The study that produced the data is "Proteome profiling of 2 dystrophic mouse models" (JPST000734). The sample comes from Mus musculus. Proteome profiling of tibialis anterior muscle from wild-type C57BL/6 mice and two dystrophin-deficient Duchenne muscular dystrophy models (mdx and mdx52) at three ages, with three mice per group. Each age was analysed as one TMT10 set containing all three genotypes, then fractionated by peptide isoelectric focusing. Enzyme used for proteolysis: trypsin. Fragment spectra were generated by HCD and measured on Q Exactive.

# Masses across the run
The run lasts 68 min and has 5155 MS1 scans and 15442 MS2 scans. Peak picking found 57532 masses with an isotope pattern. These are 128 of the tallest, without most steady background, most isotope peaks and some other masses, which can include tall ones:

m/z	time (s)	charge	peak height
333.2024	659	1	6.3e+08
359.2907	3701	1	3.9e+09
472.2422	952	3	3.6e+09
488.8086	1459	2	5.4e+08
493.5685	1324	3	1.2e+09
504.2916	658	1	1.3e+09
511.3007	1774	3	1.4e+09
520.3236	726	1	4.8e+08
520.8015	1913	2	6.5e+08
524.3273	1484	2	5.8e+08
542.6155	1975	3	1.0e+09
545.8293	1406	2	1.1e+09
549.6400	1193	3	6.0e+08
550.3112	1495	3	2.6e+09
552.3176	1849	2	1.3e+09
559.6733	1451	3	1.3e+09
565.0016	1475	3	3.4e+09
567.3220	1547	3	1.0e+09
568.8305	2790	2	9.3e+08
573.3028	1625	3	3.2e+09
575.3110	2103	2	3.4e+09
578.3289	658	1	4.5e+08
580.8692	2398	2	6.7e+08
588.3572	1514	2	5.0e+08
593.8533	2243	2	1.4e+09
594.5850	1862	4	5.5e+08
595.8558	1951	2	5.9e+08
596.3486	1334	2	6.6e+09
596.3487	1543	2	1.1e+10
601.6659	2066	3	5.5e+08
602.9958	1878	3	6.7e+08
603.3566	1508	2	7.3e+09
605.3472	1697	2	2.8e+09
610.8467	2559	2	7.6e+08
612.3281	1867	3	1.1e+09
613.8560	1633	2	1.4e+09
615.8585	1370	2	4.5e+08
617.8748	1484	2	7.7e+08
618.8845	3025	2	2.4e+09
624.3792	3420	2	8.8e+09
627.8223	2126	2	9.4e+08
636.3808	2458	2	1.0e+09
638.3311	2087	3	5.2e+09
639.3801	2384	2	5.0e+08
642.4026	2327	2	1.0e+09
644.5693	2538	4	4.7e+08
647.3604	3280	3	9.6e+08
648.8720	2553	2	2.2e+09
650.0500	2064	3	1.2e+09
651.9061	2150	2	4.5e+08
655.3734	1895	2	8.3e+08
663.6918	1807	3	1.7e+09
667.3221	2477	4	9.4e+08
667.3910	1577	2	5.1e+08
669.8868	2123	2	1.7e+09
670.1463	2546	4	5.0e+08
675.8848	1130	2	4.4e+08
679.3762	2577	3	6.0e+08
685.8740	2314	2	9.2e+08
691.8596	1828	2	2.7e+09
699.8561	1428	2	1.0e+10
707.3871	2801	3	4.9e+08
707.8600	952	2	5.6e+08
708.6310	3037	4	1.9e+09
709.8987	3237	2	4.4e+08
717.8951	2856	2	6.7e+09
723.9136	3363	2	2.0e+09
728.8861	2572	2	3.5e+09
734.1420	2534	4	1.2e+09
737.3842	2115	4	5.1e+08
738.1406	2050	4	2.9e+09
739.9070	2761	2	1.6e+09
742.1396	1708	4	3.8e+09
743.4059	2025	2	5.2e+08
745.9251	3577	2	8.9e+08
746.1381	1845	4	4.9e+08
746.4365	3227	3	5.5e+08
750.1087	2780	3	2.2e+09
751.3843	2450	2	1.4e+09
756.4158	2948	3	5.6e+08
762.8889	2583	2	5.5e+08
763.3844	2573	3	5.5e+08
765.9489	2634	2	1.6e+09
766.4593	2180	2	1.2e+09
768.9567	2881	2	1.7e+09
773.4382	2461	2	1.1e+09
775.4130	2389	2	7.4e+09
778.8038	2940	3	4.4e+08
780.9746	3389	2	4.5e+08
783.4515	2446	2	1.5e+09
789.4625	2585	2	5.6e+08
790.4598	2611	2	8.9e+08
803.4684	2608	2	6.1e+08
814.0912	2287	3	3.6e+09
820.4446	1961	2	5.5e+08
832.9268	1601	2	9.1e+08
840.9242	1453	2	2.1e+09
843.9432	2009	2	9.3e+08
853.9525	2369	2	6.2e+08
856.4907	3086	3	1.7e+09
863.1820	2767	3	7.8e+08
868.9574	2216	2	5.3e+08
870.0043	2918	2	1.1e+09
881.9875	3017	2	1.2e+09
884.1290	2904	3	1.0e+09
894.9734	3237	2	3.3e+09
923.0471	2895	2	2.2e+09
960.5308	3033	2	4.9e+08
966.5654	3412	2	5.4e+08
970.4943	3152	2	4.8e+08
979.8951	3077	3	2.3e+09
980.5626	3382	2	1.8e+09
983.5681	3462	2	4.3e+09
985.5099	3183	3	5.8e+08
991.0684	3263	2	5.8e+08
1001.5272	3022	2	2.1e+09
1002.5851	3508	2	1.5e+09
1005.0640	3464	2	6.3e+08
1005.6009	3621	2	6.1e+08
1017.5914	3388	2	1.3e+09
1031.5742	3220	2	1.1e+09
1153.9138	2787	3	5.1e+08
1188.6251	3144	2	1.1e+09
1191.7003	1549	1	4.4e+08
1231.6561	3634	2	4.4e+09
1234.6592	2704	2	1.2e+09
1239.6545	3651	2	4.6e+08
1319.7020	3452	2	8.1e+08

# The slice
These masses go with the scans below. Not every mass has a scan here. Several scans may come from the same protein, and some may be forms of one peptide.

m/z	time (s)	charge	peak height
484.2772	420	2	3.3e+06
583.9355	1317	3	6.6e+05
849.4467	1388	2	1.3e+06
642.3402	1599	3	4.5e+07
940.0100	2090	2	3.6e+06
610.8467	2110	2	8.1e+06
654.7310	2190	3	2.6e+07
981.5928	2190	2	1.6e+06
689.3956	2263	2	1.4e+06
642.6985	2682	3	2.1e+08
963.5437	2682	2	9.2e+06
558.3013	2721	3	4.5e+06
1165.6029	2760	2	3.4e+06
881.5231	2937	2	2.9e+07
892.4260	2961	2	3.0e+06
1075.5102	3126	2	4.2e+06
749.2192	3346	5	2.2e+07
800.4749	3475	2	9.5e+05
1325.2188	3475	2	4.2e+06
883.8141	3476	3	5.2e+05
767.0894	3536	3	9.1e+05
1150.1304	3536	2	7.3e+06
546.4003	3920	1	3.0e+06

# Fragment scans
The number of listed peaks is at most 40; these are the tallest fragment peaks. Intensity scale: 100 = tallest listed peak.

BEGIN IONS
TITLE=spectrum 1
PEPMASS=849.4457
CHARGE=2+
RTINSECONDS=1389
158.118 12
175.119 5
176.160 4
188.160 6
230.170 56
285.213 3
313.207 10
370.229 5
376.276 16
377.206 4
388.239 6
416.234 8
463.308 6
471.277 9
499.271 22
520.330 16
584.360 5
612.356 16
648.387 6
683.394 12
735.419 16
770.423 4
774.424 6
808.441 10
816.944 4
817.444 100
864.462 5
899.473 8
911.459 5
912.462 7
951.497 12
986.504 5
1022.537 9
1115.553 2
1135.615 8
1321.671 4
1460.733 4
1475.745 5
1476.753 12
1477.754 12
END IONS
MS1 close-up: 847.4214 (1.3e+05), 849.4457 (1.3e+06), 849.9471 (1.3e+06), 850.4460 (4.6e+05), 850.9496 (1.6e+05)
Sequence: [+229.1629]-M[+15.9949]GELASESQGSK[+229.1629], very strong
Protein: BAR/IMD domain-containing adapter protein 2 (Baiap2, Q8BKX1)
Interpreted peaks: 230.170: cleaved tag, 370.229: b2-CH4SO, 376.276: y1, 377.206: b1, 463.308: y2, 499.271: b3-CH4SO, 520.330: y3, 612.356: b4-CH4SO, 648.387: y4, 683.394: b5-CH4SO, 735.419: y5, 770.423: b6-CH4SO, 817.444: parent-CH4SO^2, 864.462: y6, 899.473: b7-CH4SO, 951.497: y7, 986.504: b8-CH4SO, 1022.537: y8, 1135.615: y9, 1321.671: y11

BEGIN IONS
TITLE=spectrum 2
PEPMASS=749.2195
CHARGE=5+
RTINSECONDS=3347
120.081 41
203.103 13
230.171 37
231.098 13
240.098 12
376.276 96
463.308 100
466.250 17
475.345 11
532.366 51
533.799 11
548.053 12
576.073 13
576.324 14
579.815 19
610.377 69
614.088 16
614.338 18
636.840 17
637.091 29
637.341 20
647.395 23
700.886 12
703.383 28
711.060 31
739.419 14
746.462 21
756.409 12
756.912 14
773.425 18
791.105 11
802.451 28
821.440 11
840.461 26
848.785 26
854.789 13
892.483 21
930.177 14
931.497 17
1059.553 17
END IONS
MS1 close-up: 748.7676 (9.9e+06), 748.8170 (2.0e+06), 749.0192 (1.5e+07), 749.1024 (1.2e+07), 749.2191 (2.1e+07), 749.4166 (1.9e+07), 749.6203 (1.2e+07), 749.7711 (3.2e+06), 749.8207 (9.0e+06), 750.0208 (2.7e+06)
Sequence: [+229.1629]-EISVDEK[+229.1629]HDFK[+229.1629]DGIC[+57.0215]TLLITEFSK[+229.1629] isolated at M+1, strong
Protein: Myomesin-1 (Myom1, Q62234)
Interpreted peaks: 120.081: imm(F), 203.103: internal TE-CO, 230.171: cleaved tag, 231.098: internal TE, 376.276: y1, 463.308: y2, 610.377: y3, 711.060: b12^3, 739.419: y4, 756.409: b9^2, 756.912: b9^2 13C, 773.425: b5, 840.461: y5, 854.789: b16^3, 892.483: b17^3, 930.177: b18^3

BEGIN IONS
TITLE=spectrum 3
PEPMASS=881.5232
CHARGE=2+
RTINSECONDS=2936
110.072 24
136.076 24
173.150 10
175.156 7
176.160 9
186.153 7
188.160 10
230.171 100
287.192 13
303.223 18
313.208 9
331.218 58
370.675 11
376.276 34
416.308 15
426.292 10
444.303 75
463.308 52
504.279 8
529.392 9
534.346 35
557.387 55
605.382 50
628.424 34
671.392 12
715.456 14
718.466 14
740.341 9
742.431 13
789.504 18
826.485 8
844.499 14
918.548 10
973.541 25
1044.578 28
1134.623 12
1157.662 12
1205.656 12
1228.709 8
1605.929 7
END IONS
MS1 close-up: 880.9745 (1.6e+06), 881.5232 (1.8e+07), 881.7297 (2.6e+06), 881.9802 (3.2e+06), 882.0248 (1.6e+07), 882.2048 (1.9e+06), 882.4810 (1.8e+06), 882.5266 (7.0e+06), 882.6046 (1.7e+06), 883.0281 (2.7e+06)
Sequence: [+229.1629]-TLLASEEAIAASK[+229.1629], very strong
Protein: Myomesin-1 (Myom1, Q62234)
Interpreted peaks: 230.171: cleaved tag, 303.223: a1, 331.218: b1, 376.276: y1, 416.308: a2, 426.292: b2-H2O, 444.303: b2, 463.308: y2, 529.392: a3, 534.346: y3, 557.387: b3, 605.382: y4, 628.424: b4, 715.456: b5, 718.466: y5, 789.504: y6, 826.485: b6-H2O, 844.499: b6, 918.548: y7, 973.541: b7, 1044.578: b8, 1134.623: y9, 1157.662: b9, 1205.656: y10, 1228.709: b10

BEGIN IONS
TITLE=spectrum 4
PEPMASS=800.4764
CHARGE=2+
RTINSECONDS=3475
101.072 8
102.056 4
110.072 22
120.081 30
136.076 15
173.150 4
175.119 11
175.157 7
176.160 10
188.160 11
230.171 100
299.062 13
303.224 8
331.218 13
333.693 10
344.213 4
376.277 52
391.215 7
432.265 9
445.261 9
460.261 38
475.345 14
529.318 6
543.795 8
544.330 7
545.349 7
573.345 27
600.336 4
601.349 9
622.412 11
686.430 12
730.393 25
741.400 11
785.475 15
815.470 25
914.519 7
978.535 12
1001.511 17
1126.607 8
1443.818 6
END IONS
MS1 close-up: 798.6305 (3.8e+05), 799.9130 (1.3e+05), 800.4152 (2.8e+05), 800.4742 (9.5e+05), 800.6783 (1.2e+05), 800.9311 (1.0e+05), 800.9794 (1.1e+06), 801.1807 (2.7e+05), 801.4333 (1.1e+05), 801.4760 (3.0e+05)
Sequence: [+229.1629]-TELLEYFVK[+229.1629], very strong
Protein: E3 ubiquitin/ISG15 ligase TRIM25 (Trim25, Q61510)
Interpreted peaks: 102.056: imm(E), 120.081: imm(F), 136.076: imm(Y), 230.171: cleaved tag, 303.224: a1, 331.218: b1, 376.277: y1, 432.265: a2, 460.261: b2, 475.345: y2, 545.349: a3, 573.345: b3, 622.412: y3, 686.430: b4, 785.475: y4, 815.470: b5, 914.519: y5, 978.535: b6

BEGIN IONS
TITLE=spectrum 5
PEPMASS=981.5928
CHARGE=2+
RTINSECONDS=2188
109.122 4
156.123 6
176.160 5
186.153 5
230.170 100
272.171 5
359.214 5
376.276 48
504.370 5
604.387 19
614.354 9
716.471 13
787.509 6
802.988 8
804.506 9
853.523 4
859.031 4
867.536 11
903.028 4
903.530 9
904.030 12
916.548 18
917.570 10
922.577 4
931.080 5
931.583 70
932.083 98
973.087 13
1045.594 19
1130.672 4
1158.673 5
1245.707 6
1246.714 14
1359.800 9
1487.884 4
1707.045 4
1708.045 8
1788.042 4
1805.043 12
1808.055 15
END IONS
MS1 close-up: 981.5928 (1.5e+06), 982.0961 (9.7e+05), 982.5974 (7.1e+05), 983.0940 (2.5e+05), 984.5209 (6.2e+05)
Sequence: [+229.1629]-EK[+229.1629]AEELSLK[+100.0160]K[+229.1629], strong
Protein: Myomesin-1 (Myom1, Q62234)
Interpreted peaks: 230.170: cleaved tag, 359.214: b1, 376.276: y1, 604.387: y2, 614.354: b7-H2O^2, 716.471: b2, 787.509: b3, 804.506: y4, 916.548: b4, 973.087: parent-NH3^2, 1045.594: b5, 1158.673: b6, 1245.707: b7, 1246.714: y8

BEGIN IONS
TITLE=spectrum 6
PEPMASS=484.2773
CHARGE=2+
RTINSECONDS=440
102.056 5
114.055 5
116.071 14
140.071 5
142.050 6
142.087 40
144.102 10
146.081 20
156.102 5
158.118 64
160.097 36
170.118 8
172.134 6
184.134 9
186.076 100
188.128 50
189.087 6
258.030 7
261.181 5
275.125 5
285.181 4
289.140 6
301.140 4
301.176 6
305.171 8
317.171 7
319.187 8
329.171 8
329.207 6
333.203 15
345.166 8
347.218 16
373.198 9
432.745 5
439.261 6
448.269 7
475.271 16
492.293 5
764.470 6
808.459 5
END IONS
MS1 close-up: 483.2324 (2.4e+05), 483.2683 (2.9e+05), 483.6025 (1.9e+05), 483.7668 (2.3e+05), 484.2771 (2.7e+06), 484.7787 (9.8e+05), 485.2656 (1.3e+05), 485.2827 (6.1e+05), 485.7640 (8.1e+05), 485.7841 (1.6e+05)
Sequence: unassigned

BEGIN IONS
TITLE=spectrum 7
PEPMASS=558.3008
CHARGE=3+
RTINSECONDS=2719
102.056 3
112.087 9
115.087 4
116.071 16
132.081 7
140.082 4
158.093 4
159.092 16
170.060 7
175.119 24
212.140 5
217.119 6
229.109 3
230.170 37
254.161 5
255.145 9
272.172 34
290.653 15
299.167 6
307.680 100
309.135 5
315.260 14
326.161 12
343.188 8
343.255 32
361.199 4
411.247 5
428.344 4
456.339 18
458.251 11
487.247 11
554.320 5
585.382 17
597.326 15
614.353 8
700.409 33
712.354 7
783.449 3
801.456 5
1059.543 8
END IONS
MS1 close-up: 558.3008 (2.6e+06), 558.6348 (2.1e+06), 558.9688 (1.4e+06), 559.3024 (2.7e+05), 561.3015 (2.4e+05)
Sequence: [+229.1629]-LIEDTE[+14.0157]DWRPR, strong
Protein: PDZ and LIM domain protein 5 (Pdlim5, Q8CI51)
Interpreted peaks: 102.056: imm(E), 112.087: imm(R-NH3), 158.093: y1-NH3, 159.092: imm(W), 175.119: y1, 230.170: cleaved tag, 254.161: y2-H2O, 255.145: y2-NH3, 272.172: y2, 299.167: y4-NH3^2, 307.680: y4^2, 315.260: a1, 343.188: internal WR, 343.255: b1, 411.247: y3-NH3, 428.344: a2, 456.339: b2, 487.247: y7^2, 585.382: b3, 597.326: y4-NH3, 614.353: y4, 700.409: b4, 712.354: y5-NH3, 783.449: b5-H2O, 801.456: b5, 1059.543: b7

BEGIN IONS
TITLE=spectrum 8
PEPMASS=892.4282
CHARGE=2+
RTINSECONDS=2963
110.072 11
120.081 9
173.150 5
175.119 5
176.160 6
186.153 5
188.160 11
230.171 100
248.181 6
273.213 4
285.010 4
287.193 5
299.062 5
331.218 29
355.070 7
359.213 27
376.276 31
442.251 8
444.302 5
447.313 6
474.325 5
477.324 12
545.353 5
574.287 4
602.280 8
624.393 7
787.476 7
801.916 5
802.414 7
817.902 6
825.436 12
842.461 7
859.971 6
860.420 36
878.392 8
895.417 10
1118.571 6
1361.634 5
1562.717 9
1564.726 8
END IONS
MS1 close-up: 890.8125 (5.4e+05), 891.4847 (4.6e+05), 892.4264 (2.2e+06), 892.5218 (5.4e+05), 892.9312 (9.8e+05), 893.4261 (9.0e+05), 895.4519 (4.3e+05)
Sequence: [+229.1629]-EM[+15.9949]C[+57.0215]FEW[+31.9898]FTK[+229.1629], strong
Protein: Ubiquitin carboxyl-terminal hydrolase 24 (Usp24, B1AY13)
Interpreted peaks: 120.081: imm(F), 230.171: cleaved tag, 331.218: a1, 359.213: b1, 376.276: y1, 442.251: b2-CH4SO, 477.324: y2, 602.280: b3-CH4SO, 624.393: y3, 825.436: y4-NH3, 842.461: y4, 878.392: b5-CH4SO, 1118.571: y6, 1361.634: y8-CH4SO

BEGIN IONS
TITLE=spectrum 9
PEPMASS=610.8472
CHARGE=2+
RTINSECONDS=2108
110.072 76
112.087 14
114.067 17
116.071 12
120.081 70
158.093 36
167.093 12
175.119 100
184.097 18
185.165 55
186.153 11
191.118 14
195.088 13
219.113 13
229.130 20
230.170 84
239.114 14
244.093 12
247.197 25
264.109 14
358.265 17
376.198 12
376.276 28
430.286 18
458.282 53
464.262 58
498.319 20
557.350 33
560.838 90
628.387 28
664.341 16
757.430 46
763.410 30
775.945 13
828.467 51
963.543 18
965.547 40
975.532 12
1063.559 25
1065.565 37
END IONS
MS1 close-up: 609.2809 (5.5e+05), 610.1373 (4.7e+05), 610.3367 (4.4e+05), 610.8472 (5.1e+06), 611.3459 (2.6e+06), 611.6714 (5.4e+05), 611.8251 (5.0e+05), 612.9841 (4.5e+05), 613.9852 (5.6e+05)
Sequence: [+229.1629]-K[+100.0160]VAEAFAR, strong
Protein: Glycerol-3-phosphate dehydrogenase [NAD(+)], cytoplasmic (Gpd1, P13707)
Interpreted peaks: 112.087: imm(R-NH3), 120.081: imm(F), 158.093: y1-NH3, 175.119: y1, 191.118: internal AF-CO, 219.113: internal AF, 229.130: y2-NH3, 230.170: cleaved tag, 376.198: y3-NH3, 430.286: a1, 458.282: b1, 464.262: y4, 557.350: b2, 628.387: b3, 664.341: y6, 757.430: b4, 763.410: y7, 828.467: b5, 975.532: b6

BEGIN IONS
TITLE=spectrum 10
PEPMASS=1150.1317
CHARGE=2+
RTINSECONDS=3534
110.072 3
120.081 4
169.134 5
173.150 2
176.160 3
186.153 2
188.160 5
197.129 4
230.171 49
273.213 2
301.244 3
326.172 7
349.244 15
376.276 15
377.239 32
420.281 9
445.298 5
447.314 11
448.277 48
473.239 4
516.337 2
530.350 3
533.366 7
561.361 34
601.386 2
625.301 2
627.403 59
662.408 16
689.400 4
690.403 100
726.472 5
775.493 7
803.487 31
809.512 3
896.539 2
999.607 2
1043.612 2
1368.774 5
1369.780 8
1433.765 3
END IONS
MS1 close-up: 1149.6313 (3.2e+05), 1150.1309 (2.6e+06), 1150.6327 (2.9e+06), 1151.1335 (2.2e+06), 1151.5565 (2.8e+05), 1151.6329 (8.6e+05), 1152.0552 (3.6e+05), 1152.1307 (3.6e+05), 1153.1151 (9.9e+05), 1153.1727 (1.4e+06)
Sequence: [+229.1629]-FALEIPVEFSM[+15.9949]VPM[+15.9949]AK[+229.1629], very strong
Protein: Murinoglobulin-1 (Mug1, P28665)
Interpreted peaks: 120.081: imm(F), 169.134: internal PV-CO, 197.129: internal PV, 230.171: cleaved tag, 326.172: internal PVE, 349.244: a1, 376.276: y1, 377.239: b1, 420.281: a2, 447.314: y2, 448.277: b2, 473.239: internal PVEF, 530.350: y3-CH4SO, 533.366: a3, 561.361: b3, 627.403: y4-CH4SO, 662.408: a4, 690.403: b4, 726.472: y5-CH4SO, 775.493: a5, 803.487: b5, 999.607: b7

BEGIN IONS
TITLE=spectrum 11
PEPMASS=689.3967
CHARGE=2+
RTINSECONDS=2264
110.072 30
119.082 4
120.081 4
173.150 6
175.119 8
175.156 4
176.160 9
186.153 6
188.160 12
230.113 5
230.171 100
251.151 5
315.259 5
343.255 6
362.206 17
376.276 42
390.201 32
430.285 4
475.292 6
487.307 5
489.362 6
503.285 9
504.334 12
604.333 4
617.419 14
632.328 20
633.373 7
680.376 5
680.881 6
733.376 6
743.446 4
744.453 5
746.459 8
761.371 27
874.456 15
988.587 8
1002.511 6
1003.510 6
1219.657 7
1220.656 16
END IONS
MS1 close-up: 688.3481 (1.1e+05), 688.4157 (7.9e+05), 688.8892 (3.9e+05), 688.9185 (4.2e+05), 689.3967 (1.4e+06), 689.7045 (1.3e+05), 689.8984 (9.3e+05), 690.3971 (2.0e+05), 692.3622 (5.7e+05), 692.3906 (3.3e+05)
Sequence: [+229.1629]-C[+57.0215]LEELQK[+229.1629], very strong
Protein: Proteasome subunit beta type-2 (Psmb2, Q9R1P3)
Interpreted peaks: 230.171: cleaved tag, 362.206: a1, 376.276: y1, 390.201: b1, 475.292: a2, 487.307: y2-NH3, 503.285: b2, 504.334: y2, 604.333: a3, 617.419: y3, 632.328: b3, 680.881: parent-NH3^2, 733.376: a4, 746.459: y4, 761.371: b4, 874.456: b5, 988.587: y6, 1002.511: b6, 1003.510: b6 13C

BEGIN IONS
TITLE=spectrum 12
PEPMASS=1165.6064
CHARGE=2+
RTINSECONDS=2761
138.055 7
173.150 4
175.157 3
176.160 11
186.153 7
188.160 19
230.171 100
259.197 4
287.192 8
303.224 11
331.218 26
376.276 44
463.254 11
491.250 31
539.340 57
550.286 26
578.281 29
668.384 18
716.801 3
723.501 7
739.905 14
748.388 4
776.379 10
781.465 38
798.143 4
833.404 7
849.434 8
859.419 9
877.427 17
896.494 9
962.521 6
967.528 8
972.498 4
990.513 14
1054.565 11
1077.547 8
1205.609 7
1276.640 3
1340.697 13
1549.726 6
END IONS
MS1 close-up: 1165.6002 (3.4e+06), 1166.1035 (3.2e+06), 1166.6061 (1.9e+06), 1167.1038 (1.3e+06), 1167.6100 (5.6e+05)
Sequence: [+229.1629]-TC[+57.0215]SPTTLSQASADLEYK[+229.1629], very strong
Protein: E3 ubiquitin/ISG15 ligase TRIM25 (Trim25, Q61510)
Interpreted peaks: 230.171: cleaved tag, 303.224: a1, 331.218: b1, 376.276: y1, 463.254: a2, 491.250: b2, 539.340: y2, 550.286: a3, 578.281: b3, 668.384: y3, 748.388: a5, 776.379: b5, 781.465: y4, 849.434: a6, 859.419: b6-H2O, 877.427: b6, 896.494: y5, 962.521: a7, 967.528: y6, 972.498: b7-H2O, 990.513: b7, 1054.565: y7, 1077.547: b8, 1205.609: b9, 1276.640: b10, 1340.697: y10, 1549.726: b13

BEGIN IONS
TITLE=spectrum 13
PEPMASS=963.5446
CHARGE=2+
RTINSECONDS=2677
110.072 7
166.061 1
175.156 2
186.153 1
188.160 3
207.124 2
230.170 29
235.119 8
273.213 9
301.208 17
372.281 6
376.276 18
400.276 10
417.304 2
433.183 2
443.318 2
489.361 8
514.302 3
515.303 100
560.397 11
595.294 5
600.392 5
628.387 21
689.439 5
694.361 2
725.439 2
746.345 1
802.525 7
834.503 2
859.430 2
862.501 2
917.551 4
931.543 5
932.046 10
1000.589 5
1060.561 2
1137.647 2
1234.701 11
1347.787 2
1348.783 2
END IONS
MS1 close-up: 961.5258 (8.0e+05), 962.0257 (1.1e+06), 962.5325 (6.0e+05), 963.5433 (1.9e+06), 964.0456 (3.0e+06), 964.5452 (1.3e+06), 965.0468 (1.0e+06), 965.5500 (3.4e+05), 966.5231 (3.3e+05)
Sequence: [+229.1629]-AVDIPHM[+15.9949]DIEALK[+229.1629], very strong
Protein: Ribosomal protein (Rpl10a, Q5XJF6)
Interpreted peaks: 110.072: imm(H), 207.124: internal PH-CO, 230.170: cleaved tag, 235.119: internal PH, 273.213: a1, 301.208: b1, 372.281: a2, 376.276: y1, 400.276: b2, 489.361: y2, 515.303: b3, 560.397: y3, 600.392: a4, 628.387: b4, 689.439: y4, 725.439: b5, 802.525: y5, 834.503: a6, 862.501: b6, 917.551: y6, 931.543: parent-CH4SO^2, 932.046: parent-CH4SO^2 13C, 1000.589: y7-CH4SO, 1060.561: b8-CH4SO, 1137.647: y8-CH4SO, 1234.701: y9-CH4SO, 1347.787: y10-CH4SO, 1348.783: y10-CH4SO 13C

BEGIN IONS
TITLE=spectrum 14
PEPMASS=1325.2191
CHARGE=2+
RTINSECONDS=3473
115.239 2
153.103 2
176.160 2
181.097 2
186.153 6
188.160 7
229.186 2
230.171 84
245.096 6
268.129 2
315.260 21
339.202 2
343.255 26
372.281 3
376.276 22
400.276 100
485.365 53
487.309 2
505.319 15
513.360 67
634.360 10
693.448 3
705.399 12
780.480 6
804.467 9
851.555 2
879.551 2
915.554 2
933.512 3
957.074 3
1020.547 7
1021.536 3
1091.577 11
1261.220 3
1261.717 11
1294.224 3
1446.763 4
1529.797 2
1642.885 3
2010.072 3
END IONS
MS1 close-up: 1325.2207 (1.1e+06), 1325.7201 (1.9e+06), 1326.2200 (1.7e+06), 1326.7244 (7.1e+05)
Sequence: [+229.1629]-LGIPM[+15.9949]SVLM[+15.9949]GANIASEVAEEK[+229.1629], very strong
Protein: Glycerol-3-phosphate dehydrogenase [NAD(+)], cytoplasmic (Gpd1, P13707)
Interpreted peaks: 230.171: cleaved tag, 245.096: internal PM[+15.9949], 315.260: a1, 343.255: b1, 372.281: a2, 376.276: y1, 400.276: b2, 485.365: a3, 487.309: y2-H2O, 505.319: y2, 513.360: b3, 634.360: y3, 693.448: b5-CH4SO, 705.399: y4, 780.480: b6-CH4SO, 804.467: y5, 879.551: b7-CH4SO, 933.512: y6, 1020.547: y7, 1091.577: y8, 1446.763: y12, 1529.797: y13-CH4SO, 1642.885: y14-CH4SO

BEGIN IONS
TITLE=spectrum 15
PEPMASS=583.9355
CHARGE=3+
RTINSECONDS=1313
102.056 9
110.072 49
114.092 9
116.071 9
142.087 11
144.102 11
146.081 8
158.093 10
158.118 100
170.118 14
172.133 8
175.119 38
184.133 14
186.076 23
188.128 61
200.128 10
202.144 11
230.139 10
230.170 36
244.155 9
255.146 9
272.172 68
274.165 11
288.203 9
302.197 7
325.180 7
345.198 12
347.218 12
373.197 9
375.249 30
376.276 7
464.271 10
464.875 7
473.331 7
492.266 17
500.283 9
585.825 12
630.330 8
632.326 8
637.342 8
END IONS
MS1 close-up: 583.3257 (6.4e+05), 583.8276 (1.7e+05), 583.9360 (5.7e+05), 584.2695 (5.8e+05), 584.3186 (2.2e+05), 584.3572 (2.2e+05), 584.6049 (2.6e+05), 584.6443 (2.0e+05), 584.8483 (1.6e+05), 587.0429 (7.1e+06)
Sequence: [+229.1629]-DFM[+15.9949]GC[+57.0215]QEHVEPR, very strong
Protein: Matrix metalloproteinase-15 (Mmp15, O54732)
Interpreted peaks: 102.056: imm(E), 110.072: imm(H), 158.093: y1-NH3, 175.119: y1, 230.170: cleaved tag, 255.146: y2-NH3, 272.172: y2, 345.198: b1, 464.271: a2, 492.266: b2, 500.283: y4, 632.326: b4-CH4SO, 637.342: y5

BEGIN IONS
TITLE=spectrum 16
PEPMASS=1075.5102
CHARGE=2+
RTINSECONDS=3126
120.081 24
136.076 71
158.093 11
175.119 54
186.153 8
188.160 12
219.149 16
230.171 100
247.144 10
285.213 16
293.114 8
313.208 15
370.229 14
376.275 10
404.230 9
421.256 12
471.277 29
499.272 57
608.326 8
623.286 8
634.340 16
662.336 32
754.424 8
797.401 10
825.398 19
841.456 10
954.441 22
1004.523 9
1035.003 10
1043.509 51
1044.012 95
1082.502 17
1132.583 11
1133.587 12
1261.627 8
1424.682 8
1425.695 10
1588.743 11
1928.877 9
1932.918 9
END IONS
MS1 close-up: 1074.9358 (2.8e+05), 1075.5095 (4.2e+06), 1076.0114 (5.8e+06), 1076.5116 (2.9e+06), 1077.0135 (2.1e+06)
Sequence: [+229.1629]-M[+15.9949]GEYYEQYSAYVFVR, very strong
Protein: Myomesin-1 (Myom1, Q62234)
Interpreted peaks: 120.081: imm(F), 136.076: imm(Y), 158.093: y1-NH3, 175.119: y1, 230.171: cleaved tag, 370.229: b2-CH4SO, 404.230: y3-NH3, 421.256: y3, 499.272: b3-CH4SO, 662.336: b4-CH4SO, 754.424: y6, 825.398: b5-CH4SO, 841.456: y7, 954.441: b6-CH4SO, 1004.523: y8, 1043.509: parent-CH4SO^2, 1044.012: parent-CH4SO^2 13C, 1082.502: b7-CH4SO, 1132.583: y9, 1133.587: y9 13C, 1261.627: y10, 1424.682: y11, 1425.695: y11 13C

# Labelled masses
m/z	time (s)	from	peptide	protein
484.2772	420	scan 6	unknown	-
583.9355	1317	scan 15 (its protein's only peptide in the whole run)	[+229.1629]-DFM[+15.9949]GC[+57.0215]QEHVEPR	Mmp15 (rests on one peptide)
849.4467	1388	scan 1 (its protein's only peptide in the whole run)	[+229.1629]-M[+15.9949]GELASESQGSK[+229.1629]	Baiap2 (rests on one peptide)
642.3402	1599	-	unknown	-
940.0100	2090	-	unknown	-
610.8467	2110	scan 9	[+229.1629]-K[+100.0160]VAEAFAR	Gpd1
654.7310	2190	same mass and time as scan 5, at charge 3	[+229.1629]-EK[+229.1629]AEELSLK[+100.0160]K[+229.1629]	Myom1
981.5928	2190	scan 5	[+229.1629]-EK[+229.1629]AEELSLK[+100.0160]K[+229.1629]	Myom1
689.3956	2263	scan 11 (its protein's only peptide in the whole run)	[+229.1629]-C[+57.0215]LEELQK[+229.1629]	Psmb2 (rests on one peptide)
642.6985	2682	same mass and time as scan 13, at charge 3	[+229.1629]-AVDIPHM[+15.9949]DIEALK[+229.1629]	Rpl10a
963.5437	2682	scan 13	[+229.1629]-AVDIPHM[+15.9949]DIEALK[+229.1629]	Rpl10a
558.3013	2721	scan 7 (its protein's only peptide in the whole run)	[+229.1629]-LIEDTE[+14.0157]DWRPR	Pdlim5 (rests on one peptide)
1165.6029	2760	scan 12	[+229.1629]-TC[+57.0215]SPTTLSQASADLEYK[+229.1629]	Trim25
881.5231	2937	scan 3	[+229.1629]-TLLASEEAIAASK[+229.1629]	Myom1
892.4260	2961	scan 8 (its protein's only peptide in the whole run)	[+229.1629]-EM[+15.9949]C[+57.0215]FEW[+31.9898]FTK[+229.1629]	Usp24 (rests on one peptide)
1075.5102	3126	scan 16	[+229.1629]-M[+15.9949]GEYYEQYSAYVFVR	Myom1
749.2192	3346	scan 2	[+229.1629]-EISVDEK[+229.1629]HDFK[+229.1629]DGIC[+57.0215]TLLITEFSK[+229.1629] isolated at M+1	Myom1
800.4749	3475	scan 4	[+229.1629]-TELLEYFVK[+229.1629]	Trim25
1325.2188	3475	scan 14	[+229.1629]-LGIPM[+15.9949]SVLM[+15.9949]GANIASEVAEEK[+229.1629]	Gpd1
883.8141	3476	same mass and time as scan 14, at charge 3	[+229.1629]-LGIPM[+15.9949]SVLM[+15.9949]GANIASEVAEEK[+229.1629]	Gpd1
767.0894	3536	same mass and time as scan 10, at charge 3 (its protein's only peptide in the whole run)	[+229.1629]-FALEIPVEFSM[+15.9949]VPM[+15.9949]AK[+229.1629]	Mug1 (rests on one peptide)
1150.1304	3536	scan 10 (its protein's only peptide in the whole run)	[+229.1629]-FALEIPVEFSM[+15.9949]VPM[+15.9949]AK[+229.1629]	Mug1 (rests on one peptide)
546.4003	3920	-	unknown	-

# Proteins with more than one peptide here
- Scans 2, 3, 5 and 16: 4 peptides of Myomesin-1 (Myom1, Q62234). These scans cover residues 181-193, 228-237, 466-480 and 1379-1402 of its 1667 residues.
- Scans 4 and 12: 2 peptides of E3 ubiquitin/ISG15 ligase TRIM25 (Trim25, Q61510). These scans cover residues 184-200 and 455-463 of its 634 residues.
- Scans 9 and 14: 2 peptides of Glycerol-3-phosphate dehydrogenase [NAD(+)], cytoplasmic (Gpd1, P13707). These scans cover residues 140-160 and 272-279 of its 349 residues.